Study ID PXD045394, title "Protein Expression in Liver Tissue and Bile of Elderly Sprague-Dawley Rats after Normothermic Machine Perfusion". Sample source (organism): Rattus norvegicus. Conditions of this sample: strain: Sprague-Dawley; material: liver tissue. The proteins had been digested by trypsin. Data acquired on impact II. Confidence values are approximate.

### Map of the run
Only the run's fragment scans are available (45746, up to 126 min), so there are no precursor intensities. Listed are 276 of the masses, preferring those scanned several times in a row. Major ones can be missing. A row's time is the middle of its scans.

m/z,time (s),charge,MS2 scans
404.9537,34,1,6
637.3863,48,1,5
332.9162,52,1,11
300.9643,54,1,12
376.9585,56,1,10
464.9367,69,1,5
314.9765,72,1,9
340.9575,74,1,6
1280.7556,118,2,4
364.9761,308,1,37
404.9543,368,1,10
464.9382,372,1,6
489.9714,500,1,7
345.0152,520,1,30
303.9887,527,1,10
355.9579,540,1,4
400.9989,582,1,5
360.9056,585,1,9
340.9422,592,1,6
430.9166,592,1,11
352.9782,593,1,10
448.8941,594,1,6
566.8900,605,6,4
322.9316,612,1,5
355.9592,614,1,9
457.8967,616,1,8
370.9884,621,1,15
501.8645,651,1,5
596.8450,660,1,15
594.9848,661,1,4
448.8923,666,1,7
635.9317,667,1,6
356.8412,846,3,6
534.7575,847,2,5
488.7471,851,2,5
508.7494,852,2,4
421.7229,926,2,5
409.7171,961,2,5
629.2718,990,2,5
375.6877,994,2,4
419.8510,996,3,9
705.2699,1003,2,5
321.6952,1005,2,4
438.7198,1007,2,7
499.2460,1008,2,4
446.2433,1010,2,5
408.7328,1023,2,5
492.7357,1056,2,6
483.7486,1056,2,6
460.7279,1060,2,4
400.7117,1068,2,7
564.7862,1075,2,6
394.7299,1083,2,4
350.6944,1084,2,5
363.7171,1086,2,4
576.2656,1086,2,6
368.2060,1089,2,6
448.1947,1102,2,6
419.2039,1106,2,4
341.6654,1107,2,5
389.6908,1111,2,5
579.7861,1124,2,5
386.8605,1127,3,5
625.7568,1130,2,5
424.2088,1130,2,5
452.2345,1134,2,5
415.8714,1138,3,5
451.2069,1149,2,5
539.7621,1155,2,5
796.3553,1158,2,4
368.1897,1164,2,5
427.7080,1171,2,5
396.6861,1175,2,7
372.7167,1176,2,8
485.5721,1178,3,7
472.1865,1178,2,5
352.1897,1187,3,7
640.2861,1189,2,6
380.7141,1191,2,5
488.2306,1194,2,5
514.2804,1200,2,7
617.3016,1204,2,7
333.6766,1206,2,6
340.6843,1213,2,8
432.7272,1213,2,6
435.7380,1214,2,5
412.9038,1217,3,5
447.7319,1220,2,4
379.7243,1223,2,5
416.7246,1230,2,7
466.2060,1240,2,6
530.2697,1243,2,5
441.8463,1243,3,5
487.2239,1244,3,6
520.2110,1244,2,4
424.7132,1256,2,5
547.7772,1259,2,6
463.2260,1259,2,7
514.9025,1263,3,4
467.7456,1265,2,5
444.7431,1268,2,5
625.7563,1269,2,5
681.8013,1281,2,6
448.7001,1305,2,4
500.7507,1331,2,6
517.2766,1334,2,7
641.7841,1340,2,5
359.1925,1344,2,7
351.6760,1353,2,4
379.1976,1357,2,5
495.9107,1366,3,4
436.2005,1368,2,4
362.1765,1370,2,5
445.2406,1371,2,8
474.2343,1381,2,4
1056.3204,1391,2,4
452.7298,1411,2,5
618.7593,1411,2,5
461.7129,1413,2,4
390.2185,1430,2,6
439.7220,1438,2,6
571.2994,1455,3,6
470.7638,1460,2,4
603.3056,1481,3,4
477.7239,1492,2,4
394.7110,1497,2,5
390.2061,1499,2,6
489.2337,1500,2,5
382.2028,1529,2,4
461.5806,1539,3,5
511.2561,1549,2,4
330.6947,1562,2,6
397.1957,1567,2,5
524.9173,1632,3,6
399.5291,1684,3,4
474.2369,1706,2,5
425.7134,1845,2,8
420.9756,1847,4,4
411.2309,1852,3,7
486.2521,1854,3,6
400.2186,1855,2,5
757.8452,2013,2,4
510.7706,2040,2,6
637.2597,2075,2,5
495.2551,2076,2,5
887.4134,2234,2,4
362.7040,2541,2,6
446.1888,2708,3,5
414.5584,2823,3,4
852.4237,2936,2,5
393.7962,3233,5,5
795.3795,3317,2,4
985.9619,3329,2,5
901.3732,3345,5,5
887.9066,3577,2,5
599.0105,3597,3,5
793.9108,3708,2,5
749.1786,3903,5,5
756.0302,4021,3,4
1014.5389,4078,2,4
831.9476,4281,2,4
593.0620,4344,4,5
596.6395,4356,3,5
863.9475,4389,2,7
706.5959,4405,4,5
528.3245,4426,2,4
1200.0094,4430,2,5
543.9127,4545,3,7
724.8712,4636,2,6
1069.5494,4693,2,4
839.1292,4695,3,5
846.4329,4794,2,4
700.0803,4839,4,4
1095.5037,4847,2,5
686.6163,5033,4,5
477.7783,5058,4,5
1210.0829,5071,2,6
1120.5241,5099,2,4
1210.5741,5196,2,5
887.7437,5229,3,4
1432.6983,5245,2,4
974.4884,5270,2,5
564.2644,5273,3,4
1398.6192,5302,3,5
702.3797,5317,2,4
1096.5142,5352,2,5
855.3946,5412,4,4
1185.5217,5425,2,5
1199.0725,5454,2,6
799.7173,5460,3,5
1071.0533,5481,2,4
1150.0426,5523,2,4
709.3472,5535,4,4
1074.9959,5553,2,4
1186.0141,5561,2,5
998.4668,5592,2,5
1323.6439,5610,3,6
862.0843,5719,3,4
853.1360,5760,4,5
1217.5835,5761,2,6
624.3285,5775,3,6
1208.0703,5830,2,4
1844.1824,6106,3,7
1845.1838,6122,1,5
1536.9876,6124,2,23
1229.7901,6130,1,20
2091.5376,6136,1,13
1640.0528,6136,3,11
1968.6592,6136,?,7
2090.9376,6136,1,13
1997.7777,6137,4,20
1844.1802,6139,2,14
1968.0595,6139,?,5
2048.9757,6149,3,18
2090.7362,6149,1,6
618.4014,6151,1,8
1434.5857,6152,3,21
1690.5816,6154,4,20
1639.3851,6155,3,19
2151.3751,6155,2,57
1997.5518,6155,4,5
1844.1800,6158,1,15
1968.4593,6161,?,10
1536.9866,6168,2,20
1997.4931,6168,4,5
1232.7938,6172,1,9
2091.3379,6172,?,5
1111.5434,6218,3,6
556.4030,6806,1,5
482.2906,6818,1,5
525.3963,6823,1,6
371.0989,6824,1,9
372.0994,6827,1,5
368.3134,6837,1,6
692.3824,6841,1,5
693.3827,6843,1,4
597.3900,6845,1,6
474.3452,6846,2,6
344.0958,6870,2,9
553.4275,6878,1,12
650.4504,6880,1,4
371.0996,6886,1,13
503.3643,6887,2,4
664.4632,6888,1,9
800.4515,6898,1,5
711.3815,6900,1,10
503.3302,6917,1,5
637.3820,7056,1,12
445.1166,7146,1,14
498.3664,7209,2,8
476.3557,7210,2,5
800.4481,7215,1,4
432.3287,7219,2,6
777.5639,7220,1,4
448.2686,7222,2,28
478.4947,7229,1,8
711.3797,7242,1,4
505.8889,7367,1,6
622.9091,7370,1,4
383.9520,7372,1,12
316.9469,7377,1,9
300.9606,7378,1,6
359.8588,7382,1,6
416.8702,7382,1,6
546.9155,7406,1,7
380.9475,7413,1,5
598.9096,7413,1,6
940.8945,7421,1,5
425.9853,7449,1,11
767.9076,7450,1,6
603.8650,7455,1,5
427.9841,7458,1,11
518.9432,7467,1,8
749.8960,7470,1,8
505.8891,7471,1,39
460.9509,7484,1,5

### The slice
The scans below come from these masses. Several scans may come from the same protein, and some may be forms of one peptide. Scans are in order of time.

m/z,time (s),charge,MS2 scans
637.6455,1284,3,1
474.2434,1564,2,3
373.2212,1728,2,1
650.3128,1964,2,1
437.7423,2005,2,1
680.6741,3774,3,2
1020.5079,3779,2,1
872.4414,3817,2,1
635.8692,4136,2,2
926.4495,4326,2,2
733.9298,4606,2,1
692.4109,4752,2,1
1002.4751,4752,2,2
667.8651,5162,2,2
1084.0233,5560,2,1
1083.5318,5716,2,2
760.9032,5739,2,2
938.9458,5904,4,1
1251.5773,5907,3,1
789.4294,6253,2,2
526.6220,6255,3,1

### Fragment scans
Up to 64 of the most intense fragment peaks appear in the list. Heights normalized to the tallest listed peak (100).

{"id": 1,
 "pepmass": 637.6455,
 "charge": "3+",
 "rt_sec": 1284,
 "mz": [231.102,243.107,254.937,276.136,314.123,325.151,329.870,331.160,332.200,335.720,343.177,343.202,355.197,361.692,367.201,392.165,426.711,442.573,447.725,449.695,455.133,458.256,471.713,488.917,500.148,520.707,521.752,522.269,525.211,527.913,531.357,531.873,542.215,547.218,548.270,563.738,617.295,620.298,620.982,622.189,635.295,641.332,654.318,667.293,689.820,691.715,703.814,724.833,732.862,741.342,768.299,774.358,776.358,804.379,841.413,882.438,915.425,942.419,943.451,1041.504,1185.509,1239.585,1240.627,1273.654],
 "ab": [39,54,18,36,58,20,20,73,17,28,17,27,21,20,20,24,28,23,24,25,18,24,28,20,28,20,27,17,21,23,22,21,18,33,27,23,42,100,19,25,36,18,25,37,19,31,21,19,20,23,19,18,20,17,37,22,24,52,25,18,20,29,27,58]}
Proposed peptide: TQTVNQPTVGSQHDGVDK
Probability: 90%
Annotation:
331.160  b3
343.202  y3-H2O
355.197  int(PTVG)
471.713  y9++
620.298  y12++
654.318  b6-H2O
689.820  b13++
741.342  y14++
841.413  y16++
942.419  y9
1041.504  y10
1239.585  y12

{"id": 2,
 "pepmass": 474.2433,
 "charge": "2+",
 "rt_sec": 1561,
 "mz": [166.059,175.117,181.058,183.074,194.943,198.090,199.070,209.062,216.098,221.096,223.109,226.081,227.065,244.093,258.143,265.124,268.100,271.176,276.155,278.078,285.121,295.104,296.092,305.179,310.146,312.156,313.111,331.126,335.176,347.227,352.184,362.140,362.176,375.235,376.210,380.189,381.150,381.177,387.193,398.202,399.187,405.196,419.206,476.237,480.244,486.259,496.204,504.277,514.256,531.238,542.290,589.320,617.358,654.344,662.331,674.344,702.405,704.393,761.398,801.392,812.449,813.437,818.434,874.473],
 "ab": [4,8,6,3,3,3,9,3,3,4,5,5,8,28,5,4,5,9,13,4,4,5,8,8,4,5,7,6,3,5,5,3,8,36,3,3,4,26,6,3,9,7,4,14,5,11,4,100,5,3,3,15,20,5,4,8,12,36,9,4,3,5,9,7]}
Proposed peptide: ENSIESLR
Probability: 99%
Annotation:
175.117  y1
216.098  a2
226.081  b2-H2O
227.065  b2-NH3
244.093  b2
271.176  y2-NH3
313.111  b3-H2O
331.126  b3
375.235  y3
486.259  y4-H2O
504.277  y4
617.358  y5
704.393  y6
818.434  y7

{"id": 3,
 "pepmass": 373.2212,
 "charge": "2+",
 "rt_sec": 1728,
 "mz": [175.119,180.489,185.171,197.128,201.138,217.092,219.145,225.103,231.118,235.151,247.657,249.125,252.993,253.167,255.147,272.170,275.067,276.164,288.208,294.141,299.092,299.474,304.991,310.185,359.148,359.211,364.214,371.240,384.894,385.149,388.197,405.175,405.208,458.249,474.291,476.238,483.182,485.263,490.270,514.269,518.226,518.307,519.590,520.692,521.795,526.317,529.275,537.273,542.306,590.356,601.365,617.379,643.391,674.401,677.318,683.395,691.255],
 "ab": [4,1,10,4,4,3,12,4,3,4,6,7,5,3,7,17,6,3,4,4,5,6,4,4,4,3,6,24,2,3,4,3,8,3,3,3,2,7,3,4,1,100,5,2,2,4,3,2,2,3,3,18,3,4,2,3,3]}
Proposed peptide: AGVFVPR
Probability: 99%
Annotation:
175.119  y1
197.128  int(VP)
255.147  y2-NH3
272.170  y2
364.214  p-H2O++
371.240  y3
518.307  y4
617.379  y5
674.401  y6

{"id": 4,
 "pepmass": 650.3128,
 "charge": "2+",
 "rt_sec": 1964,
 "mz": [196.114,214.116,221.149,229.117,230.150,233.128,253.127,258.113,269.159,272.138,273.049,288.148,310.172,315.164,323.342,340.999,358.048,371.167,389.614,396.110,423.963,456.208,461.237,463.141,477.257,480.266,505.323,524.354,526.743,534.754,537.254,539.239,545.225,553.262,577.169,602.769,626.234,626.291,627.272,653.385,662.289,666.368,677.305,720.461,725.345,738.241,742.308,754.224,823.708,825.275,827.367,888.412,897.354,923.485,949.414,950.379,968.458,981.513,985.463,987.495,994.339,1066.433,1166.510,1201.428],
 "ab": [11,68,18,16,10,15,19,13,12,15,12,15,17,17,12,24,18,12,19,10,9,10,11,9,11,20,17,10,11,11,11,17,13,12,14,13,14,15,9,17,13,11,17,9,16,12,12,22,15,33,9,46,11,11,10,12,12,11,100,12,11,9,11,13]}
Proposed peptide: VNTPYVDNSYK
Probability: 99%
Annotation:
214.116  b2
310.172  y2
315.164  b3
461.237  int(TPYV)
534.754  y9-H2O++
725.345  y6
888.412  y7
985.463  y8

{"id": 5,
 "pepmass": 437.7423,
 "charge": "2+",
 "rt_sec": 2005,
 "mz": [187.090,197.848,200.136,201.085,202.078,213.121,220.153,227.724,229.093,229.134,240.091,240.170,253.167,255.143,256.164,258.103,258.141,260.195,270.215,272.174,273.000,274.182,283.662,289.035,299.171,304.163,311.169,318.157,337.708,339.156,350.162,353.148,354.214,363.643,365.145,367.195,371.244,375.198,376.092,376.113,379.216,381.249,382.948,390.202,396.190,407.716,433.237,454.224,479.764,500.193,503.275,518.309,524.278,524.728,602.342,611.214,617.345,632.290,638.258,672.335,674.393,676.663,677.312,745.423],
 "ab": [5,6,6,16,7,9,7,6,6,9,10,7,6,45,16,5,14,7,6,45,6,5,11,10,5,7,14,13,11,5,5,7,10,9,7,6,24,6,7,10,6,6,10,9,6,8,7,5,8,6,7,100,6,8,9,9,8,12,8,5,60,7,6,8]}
Relative to scan 3, the neutral mass is about 129.04 Da heavier. Recurring here: scan 3's y2, y3, y4 and y6.
Proposed peptide: EAGVFVPR
Probability: 95%
Annotation:
201.085  b2
255.143  y2-NH3
272.174  y2
304.163  int(GVF)
337.708  y6++
354.214  y3-NH3
371.244  y3
518.309  y4
674.393  y6
745.423  y7

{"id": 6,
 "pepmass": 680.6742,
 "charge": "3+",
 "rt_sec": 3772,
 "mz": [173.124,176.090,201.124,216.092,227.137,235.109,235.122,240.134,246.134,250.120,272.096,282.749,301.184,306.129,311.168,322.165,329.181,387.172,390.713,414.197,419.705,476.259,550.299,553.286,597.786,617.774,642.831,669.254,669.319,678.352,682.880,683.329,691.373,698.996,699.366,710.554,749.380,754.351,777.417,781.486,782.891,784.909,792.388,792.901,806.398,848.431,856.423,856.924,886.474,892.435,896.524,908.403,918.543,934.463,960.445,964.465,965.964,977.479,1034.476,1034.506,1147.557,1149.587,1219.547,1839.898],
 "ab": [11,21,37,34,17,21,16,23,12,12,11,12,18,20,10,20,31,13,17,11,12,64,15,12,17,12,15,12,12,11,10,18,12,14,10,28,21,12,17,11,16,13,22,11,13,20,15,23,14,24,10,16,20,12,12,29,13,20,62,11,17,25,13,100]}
Proposed peptide: LSGAQADLHIGEGDSIPFGR
Probability: 99%
Annotation:
201.124  b2
240.134  b3-H2O
311.168  b4-H2O
329.181  b4
476.259  y4
642.831  y12++
699.366  y13++
782.891  b16++
792.388  y15++
848.431  y8
856.423  y16++
856.924  y16++ M+1
960.445  y9-NH3
977.479  y9
1034.476  y10
1147.557  y11
1839.898  y18

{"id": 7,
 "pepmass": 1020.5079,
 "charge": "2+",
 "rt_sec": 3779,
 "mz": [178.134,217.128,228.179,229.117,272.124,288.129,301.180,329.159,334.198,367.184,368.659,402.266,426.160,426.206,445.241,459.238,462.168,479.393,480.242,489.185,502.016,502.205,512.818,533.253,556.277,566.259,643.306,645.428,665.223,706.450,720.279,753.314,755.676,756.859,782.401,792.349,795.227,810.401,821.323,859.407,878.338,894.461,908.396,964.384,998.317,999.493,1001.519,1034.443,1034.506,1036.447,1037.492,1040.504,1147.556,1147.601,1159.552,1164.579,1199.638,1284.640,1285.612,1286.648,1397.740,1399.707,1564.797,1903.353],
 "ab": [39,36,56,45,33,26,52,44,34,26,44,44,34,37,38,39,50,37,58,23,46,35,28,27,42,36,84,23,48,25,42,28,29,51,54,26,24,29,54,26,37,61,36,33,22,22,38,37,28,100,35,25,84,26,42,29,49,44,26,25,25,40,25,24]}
Proposed peptide: LSGAQADLHIGEGDSIPFGR
Probability: 60%
Could also be: something unlisted 40%
Annotation:
459.238  y4-NH3
643.306  b7
1034.506  y10
1147.556  y11
1284.640  y12
1397.740  y13

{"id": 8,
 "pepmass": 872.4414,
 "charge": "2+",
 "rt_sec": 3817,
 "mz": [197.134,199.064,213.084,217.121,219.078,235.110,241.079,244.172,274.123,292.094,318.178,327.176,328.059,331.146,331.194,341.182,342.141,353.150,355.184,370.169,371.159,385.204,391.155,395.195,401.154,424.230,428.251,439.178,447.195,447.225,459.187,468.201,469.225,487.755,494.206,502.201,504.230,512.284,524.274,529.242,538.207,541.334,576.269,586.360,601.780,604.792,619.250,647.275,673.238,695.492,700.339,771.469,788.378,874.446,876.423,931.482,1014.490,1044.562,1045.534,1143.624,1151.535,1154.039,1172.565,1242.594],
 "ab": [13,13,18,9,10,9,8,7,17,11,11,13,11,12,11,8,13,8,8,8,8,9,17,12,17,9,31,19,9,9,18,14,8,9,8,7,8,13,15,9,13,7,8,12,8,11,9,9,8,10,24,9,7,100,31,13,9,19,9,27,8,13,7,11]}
Proposed peptide: MGPDTVVITSSDLPSPK
Probability: 99%
Annotation:
331.194  y3
401.154  b4
428.251  y4
502.201  b5
541.334  y5
700.339  b7
931.482  y9
1044.562  y10
1143.624  y11

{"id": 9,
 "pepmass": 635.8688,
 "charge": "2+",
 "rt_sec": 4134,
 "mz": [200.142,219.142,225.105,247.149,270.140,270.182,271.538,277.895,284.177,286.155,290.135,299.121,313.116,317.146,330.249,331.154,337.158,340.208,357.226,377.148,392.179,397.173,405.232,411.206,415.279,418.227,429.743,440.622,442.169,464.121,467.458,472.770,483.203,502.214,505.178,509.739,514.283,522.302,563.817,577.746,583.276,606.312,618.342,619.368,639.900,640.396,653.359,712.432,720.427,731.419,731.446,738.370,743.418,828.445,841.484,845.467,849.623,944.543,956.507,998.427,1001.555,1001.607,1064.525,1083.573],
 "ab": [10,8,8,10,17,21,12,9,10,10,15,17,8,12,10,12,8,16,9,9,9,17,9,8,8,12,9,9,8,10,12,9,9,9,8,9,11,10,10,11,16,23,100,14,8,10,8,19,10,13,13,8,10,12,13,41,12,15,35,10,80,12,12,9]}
Proposed peptide: GLVGVNLSLDGVK
Probability: 99%
Annotation:
270.182  b3
418.227  y4
472.770  y9++
514.283  y5-NH3
522.302  b6-H2O
618.342  y6
731.419  y7
828.445  y8-NH3
845.467  y8
944.543  y9
1001.555  y10

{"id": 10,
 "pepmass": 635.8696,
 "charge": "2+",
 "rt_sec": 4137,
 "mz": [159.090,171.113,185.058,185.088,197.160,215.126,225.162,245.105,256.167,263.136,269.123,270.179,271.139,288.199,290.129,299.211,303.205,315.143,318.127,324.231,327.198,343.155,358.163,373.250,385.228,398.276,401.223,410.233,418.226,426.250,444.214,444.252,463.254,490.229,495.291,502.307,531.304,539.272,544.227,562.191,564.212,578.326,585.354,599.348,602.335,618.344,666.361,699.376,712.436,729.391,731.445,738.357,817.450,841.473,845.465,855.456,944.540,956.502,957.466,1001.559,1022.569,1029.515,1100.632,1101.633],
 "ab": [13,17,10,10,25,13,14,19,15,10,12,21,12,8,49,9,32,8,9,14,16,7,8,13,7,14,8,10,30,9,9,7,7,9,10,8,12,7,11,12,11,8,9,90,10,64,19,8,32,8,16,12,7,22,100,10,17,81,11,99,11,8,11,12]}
Same precursor as scan 9 and at about the same time. The peaks in common include scan 9's b3, y4, y6, y8, y9 and y10.
Proposed peptide: GLVGVNLSLDGVK
Probability: 99%
Annotation:
171.113  b2
256.167  int(VGV)
270.179  b3
271.139  int(GVN)
303.205  y3
327.198  b4
418.226  y4
531.304  y5
618.344  y6
845.465  y8
944.540  y9
1001.559  y10
1100.632  y11
1101.633  y11 M+1

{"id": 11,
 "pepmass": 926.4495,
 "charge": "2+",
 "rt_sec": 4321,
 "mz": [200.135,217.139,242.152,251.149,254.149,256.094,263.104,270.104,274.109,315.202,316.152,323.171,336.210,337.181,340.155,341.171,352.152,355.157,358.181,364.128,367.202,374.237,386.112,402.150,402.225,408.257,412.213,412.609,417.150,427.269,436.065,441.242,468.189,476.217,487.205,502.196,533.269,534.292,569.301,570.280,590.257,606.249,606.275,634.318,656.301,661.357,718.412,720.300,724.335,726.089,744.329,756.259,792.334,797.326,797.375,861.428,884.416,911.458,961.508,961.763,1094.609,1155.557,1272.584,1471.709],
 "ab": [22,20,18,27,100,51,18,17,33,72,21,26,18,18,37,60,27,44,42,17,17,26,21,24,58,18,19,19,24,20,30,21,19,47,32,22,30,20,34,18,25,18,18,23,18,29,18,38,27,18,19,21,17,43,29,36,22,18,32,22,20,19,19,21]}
Proposed peptide: GAPGVSIDMNITYMSPAK
Probability: 60%
Could also be: something unlisted 40%
Annotation:
315.202  y3
533.269  y5
797.375  y7
1155.557  y10

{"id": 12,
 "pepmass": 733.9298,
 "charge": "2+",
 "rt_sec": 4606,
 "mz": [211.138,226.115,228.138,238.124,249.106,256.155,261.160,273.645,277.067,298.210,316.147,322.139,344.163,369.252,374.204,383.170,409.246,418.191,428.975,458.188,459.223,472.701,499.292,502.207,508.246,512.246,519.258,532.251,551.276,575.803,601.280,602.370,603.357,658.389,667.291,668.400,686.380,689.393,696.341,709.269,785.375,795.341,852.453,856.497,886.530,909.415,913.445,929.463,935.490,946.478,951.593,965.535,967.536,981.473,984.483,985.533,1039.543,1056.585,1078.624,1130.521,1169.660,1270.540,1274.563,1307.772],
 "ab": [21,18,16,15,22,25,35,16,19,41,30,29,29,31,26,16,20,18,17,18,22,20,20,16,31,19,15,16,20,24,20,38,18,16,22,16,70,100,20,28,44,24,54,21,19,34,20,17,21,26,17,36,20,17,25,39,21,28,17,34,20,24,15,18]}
Proposed peptide: IAIIAEGIPEALTR
Probability: 98%
Annotation:
298.210  b3
668.400  b7
686.380  y6
856.497  y8
967.536  y9-H2O
985.533  y9
1039.543  y10-NH3
1056.585  y10
1078.624  b11
1169.660  y11

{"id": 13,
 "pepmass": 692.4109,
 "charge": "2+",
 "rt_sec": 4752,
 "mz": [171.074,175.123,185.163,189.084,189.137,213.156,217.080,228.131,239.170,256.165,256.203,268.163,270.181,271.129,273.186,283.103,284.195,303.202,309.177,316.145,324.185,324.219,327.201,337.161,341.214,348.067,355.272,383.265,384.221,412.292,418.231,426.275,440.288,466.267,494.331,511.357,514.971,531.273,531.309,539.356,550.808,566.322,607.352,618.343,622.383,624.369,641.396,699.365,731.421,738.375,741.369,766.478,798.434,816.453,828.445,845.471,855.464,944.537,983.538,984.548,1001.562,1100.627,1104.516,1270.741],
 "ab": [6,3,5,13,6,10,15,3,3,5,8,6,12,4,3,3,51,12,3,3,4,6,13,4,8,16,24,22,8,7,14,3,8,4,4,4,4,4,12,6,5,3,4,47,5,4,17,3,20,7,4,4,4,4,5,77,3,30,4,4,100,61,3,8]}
Against scan 10, the neutral mass is about 113.08 Da heavier. The peaks in common include that scan's y3, y4, y5, y6, y8, y9, y10 and y11. Moved by the same mass: that scan's b2 to 284.195 (b3 here), b3 to 383.265 (b4 here), b4 to 440.288 (b5 here).
Proposed peptide: LGLVGVNLSLDGVK
Probability: 99%
Annotation:
228.131  int(NL)
256.165  int(VGV)
256.203  a3
270.181  int(GLV)
284.195  b3
303.202  y3
327.201  int(VNL)
355.272  a4
383.265  b4
384.221  int(GVNL)
412.292  a5
418.231  y4
440.288  b5
511.357  a6
531.309  y5
539.356  b6
550.808  y11++
607.352  y12++
618.343  y6
731.421  y7
766.478  b8
828.445  y8-NH3
845.471  y8
944.537  y9
983.538  y10-H2O
984.548  y10-NH3
1001.562  y10
1100.627  y11
1270.741  y13

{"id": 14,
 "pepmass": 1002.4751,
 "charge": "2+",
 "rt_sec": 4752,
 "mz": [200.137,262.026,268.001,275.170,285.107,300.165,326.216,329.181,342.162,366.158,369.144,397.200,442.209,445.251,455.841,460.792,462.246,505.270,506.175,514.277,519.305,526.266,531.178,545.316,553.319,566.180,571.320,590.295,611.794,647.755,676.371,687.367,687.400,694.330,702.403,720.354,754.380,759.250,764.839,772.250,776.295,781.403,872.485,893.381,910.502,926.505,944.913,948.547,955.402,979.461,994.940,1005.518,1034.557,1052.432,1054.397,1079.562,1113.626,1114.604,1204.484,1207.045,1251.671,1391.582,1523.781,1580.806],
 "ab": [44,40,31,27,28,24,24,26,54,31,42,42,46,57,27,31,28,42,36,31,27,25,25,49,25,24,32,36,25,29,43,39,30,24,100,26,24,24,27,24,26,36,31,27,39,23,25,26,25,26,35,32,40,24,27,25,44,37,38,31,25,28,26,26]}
Proposed peptide: no confident match

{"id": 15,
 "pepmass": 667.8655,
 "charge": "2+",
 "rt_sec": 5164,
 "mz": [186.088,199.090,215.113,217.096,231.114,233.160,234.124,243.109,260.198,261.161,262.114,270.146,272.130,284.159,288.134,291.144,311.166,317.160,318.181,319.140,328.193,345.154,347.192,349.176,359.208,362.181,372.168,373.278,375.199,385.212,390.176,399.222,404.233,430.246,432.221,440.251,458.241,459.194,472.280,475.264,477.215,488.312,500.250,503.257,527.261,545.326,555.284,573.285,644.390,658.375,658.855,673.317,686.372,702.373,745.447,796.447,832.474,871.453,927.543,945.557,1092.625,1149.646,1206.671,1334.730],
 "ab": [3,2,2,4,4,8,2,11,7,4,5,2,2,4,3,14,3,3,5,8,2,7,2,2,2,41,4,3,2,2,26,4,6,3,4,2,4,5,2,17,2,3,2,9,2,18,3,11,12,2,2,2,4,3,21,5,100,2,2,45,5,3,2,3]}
Proposed peptide: AGGGFLSTVGDLLK
Probability: 99%
Annotation:
186.088  b3
215.113  a4
243.109  b4
260.198  y2
261.161  int(FL)
318.181  int(GFL)
319.140  int(GGGF)
362.181  a5
372.168  b5-H2O
373.278  y3
375.199  int(GGFL)
390.176  b5
399.222  int(GDLL)
475.264  a6
488.312  y4
503.257  b6
545.326  y5
644.390  y6
658.855  p-H2O++
673.317  b8-H2O
745.447  y7
832.474  y8
927.543  y9-H2O
945.557  y9
1092.625  y10
1149.646  y11
1206.671  y12
1334.730  p

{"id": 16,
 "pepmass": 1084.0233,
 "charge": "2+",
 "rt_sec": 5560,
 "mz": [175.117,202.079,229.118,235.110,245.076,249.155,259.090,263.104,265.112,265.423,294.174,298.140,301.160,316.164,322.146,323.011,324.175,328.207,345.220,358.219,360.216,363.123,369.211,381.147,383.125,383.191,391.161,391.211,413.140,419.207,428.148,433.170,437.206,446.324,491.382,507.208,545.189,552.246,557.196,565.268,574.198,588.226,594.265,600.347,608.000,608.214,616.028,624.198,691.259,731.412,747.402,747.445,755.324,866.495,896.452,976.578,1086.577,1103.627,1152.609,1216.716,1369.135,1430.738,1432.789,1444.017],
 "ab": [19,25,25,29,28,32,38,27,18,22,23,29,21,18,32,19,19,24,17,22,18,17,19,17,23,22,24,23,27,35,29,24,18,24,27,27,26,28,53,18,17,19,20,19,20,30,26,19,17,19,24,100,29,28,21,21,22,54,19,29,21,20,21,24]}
Proposed peptide: EEADEYVDIGALN(+0.98)GVFVLGR
Probability: 45%
Could also be: something unlisted 55%
Annotation:
175.117  y1
259.090  b2
345.220  y3
574.198  b5
600.347  y12-NH3++
747.445  y7
1086.577  y11-NH3
1103.627  y11
1216.716  y12

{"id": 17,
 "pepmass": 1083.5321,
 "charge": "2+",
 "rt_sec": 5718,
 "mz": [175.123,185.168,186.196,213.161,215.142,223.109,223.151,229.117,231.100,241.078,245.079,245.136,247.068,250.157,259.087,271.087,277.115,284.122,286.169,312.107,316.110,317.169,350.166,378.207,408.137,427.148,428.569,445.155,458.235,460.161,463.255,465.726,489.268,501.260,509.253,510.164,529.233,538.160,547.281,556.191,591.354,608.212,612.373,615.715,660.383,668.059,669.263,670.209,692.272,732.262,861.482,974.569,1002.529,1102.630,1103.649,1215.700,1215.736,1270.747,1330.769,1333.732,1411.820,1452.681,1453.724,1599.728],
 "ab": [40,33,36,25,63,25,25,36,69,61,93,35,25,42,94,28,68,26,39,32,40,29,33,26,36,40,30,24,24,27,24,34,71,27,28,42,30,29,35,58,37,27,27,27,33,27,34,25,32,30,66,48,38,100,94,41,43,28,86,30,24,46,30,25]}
Proposed peptide: EEADEYVDIGALNGVFVLGR
Probability: 90%
Annotation:
231.100  a2
241.078  b2-H2O
259.087  b2
316.110  int(EAD)
408.137  int(DEY)
427.148  b4-H2O
445.155  b4
556.191  b5-H2O
591.354  y5
861.482  y8
974.569  y9
1102.630  y11
1215.736  y12
1330.769  y13
1411.820  y14-H2O

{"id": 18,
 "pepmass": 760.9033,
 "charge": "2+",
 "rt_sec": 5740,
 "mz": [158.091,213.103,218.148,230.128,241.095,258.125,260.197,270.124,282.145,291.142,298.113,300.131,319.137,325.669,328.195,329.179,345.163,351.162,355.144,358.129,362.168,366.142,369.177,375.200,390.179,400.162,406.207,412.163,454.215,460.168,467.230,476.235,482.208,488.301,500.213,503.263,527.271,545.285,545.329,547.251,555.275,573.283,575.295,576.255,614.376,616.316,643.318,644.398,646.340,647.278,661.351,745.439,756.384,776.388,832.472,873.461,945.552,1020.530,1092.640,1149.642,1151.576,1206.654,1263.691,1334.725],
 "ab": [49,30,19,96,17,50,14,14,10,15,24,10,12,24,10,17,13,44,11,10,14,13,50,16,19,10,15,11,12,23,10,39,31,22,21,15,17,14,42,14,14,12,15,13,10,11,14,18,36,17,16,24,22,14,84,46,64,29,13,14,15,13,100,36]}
Against scan 15, this peptide measures about 186.08 Da heavier. Recurring here: that scan's y5, y6, y7, y8, y9, y10, y11 and y12. Moved by the same mass: that scan's b5 to 576.255 (b6 here).
Proposed peptide: WAGGGFLSTVGDLLK
Probability: 99%
Annotation:
230.128  a2
258.125  b2
260.197  y2
319.137  int(GGGF)
375.200  int(GGFL)
488.301  y4
545.329  y5
576.255  b6
644.398  y6
745.439  y7
832.472  y8
945.552  y9
1092.640  y10
1149.642  y11
1206.654  y12
1263.691  y13
1334.725  y14

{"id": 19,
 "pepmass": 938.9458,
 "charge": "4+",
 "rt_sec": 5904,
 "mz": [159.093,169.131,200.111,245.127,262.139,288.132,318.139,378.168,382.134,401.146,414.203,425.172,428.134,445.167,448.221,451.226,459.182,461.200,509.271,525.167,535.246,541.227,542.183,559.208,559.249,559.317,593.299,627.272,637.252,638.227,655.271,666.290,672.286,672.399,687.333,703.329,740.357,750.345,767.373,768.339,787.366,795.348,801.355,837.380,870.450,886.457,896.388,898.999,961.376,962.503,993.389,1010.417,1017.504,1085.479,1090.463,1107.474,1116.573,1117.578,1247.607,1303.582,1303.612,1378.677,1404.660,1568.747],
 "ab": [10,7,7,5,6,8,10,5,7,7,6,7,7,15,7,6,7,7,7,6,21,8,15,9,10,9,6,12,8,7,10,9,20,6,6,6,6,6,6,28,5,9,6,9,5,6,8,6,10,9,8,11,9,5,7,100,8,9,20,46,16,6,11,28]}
Proposed peptide: NSNENLLPGYLKPETMVMMWTPVPNTEMSWDK
Probability: 90%
Annotation:
159.093  imm W
262.139  y2
288.132  a3
428.134  b4-NH3
445.167  b4
448.221  y3
509.271  int(PVPNT)
535.246  y4
542.183  b5-NH3
559.208  b5
655.271  b6-NH3
666.290  y5
672.286  b6
767.373  b7-H2O
768.339  b7-NH3
787.366  y13-NH3++
795.348  y6
896.388  y7
993.389  y8-NH3
1010.417  y8
1085.479  b10-NH3
1090.463  y9-NH3
1107.474  y9
1303.612  y11
1404.660  y12

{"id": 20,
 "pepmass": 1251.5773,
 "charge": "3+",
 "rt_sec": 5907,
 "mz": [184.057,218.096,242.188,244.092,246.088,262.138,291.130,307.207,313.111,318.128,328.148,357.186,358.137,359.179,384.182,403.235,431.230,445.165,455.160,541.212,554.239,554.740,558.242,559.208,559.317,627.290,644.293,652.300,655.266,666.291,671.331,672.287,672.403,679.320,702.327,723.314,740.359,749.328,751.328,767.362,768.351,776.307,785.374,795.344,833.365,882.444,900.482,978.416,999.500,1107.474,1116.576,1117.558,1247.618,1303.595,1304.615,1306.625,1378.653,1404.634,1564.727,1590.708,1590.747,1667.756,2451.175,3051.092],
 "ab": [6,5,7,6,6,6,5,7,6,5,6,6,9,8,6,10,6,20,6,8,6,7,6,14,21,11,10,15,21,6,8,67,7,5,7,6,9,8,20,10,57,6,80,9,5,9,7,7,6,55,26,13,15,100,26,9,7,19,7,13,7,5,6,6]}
Same neutral mass as scan 19, at another charge and at about the same time. The peaks in common include scan 19's b4, b5, b6, y2, y5, y9, y11 and y12.
Proposed peptide: NSNENLLPGYLKPETMVMMWTPVPNTEMSWDK
Probability: 90%
Annotation:
244.092  int(NE)
262.138  y2
318.128  int(MW)
328.148  int(PET)
431.230  int(LPGY)
445.165  b4
554.239  y9++
554.740  y9++ M+1
559.208  b5
559.317  int(PGYLK)
644.293  a6
652.300  y11++
655.266  b6-NH3
666.291  y5
672.287  b6
767.362  b7-H2O
768.351  b7-NH3
785.374  b7
1107.474  y9
1303.595  y11
1404.634  y12
1590.708  y13

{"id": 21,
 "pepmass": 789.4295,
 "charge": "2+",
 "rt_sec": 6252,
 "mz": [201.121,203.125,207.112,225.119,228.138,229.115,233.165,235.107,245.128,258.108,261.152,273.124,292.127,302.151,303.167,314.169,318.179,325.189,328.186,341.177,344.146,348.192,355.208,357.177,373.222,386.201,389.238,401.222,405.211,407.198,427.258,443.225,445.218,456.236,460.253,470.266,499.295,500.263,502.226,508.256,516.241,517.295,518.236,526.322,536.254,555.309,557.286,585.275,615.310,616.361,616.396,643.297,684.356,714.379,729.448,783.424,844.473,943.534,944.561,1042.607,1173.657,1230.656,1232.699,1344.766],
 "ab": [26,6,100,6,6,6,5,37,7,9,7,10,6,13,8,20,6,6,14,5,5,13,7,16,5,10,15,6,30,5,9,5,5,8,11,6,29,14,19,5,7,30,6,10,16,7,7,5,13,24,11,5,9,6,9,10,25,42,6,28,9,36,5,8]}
Proposed peptide: SFLGMVVDIVQELK
Probability: 99%
Annotation:
201.121  int(DI-CO)
207.112  a2
229.115  int(DI)
235.107  b2
258.108  int(QE)
302.151  int(LGM)
314.169  int(VVD)
318.179  int(FLG)
328.186  int(VDI)
348.192  b3
357.177  int(VQE)
389.238  y3
401.222  int(LGMV)
405.211  b4
500.263  y4-NH3
508.256  a5
517.295  y4
518.236  b5-H2O
536.254  b5
616.361  y5
729.448  y6
844.473  y7
943.534  y8
1042.607  y9
1173.657  y10
1230.656  y11

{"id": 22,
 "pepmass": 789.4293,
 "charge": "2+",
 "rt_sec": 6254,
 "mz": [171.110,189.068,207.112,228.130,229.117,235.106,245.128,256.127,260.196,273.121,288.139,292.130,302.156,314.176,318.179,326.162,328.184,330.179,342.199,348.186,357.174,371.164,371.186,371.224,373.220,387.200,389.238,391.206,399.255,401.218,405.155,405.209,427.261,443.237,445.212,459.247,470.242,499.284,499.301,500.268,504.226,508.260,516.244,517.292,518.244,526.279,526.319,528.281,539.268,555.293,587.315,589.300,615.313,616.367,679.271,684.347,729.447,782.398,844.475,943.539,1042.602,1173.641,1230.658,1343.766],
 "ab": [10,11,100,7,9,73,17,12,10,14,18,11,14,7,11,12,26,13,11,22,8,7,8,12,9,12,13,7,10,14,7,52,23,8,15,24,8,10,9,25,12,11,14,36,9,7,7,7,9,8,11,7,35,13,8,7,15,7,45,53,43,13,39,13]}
Same precursor as scan 21 and at about the same time. Shared peaks include that scan's y4, y5, y6, y7, y8, y9, y10 and y11.
Proposed peptide: SFLGMVVDIVQELK
Probability: 99%
Annotation:
171.110  int(LG)
189.068  int(GM)
207.112  a2
229.117  int(DI)
235.106  b2
260.196  y2
318.179  int(FLG)
328.184  int(VDI)
330.179  b3-H2O
348.186  b3
357.174  int(VQE)
371.186  int(QEL)
371.224  y3-H2O
387.200  b4-H2O
389.238  y3
401.218  int(LGMV)
405.209  b4
499.284  y4-H2O
500.268  y4-NH3
517.292  y4
518.244  b5-H2O
587.315  y10++
616.367  y5
729.447  y6
844.475  y7
943.539  y8
1042.602  y9
1173.641  y10
1230.658  y11
1343.766  y12

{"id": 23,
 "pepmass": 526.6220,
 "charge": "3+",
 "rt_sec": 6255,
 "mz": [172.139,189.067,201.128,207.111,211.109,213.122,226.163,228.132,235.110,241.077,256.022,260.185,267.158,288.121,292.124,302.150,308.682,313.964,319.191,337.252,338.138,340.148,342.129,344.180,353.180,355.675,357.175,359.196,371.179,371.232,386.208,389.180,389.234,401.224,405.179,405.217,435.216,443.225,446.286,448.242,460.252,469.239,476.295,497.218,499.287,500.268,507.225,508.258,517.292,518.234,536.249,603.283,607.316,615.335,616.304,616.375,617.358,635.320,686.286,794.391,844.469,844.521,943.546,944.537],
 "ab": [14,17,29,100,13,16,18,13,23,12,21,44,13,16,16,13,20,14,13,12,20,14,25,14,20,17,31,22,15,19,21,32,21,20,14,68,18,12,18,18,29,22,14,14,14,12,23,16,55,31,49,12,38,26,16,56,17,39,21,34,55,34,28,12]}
The same neutral mass as scan 22, at another charge and at about the same time. The peaks in common include that scan's b2, b4, y3, y4, y5, y7 and y8.
Proposed peptide: SFLGMVVDIVQELK
Probability: 99%
Annotation:
207.111  a2
235.110  b2
302.150  int(LGM)
308.682  y5++
357.175  int(VQE)
371.232  y3-H2O
389.234  y3
405.217  b4
499.287  y4-H2O
500.268  y4-NH3
508.258  a5
517.292  y4
518.234  b5-H2O
536.249  b5
607.316  y11-NH3++
616.375  y5
635.320  b6
844.469  y7
943.546  y8

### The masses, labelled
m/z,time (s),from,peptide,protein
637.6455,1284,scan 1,TQTVNQPTVGSQHDGVDK,Cobll1
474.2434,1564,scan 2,ENSIESLR,Lactb
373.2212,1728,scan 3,AGVFVPR,Acly
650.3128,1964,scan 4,VNTPYVDNSYK,Lactb
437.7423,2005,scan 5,EAGVFVPR,Acly
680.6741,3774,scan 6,LSGAQADLHIGEGDSIPFGR,Ethe1
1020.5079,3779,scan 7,LSGAQADLHIGEGDSIPFGR (uncertain),"Ethe1, if the peptide is right"
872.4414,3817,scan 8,MGPDTVVITSSDLPSPK,Pdxk
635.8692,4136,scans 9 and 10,GLVGVNLSLDGVK,Acly
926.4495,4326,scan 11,GAPGVSIDMNITYMSPAK (uncertain),"Acot13, if the peptide is right"
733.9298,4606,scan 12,IAIIAEGIPEALTR,Acly
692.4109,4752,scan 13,LGLVGVNLSLDGVK,Acly
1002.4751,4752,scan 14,unknown,-
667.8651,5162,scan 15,AGGGFLSTVGDLLK,Lactb
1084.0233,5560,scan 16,EEADEYVDIGALN(+0.98)GVFVLGR (only a guess),"Acly, if the peptide is right"
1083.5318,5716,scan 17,EEADEYVDIGALNGVFVLGR,Acly
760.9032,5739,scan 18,WAGGGFLSTVGDLLK,Lactb
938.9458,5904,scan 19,NSNENLLPGYLKPETMVMMWTPVPNTEMSWDK,Lactb
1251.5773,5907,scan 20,NSNENLLPGYLKPETMVMMWTPVPNTEMSWDK,Lactb
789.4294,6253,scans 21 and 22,SFLGMVVDIVQELK,Pdxk
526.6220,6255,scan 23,SFLGMVVDIVQELK,Pdxk

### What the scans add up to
- Scans 2, 4, 15, 18, 19 and 20: 5 peptides of Serine beta-lactamase-like protein LACTB, mitochondrial (Lactb, D3ZFJ6). These scans cover residues 302-309, 387-412 and 428-459 of its 550 residues.
- Scans 3, 5, 9, 10, 12, 13 and 17: 6 peptides of ATP-citrate synthase (Acly, P16638). These scans cover residues 69-82, 593-606, 780-787 and 1045-1064 of its 1100 residues. Scan 16 may belong here too.
- Scans 8, 21, 22 and 23: 2 peptides of Pyridoxal kinase (Pdxk, O35331). These scans cover residues 89-102 and 178-194 of its 312 residues.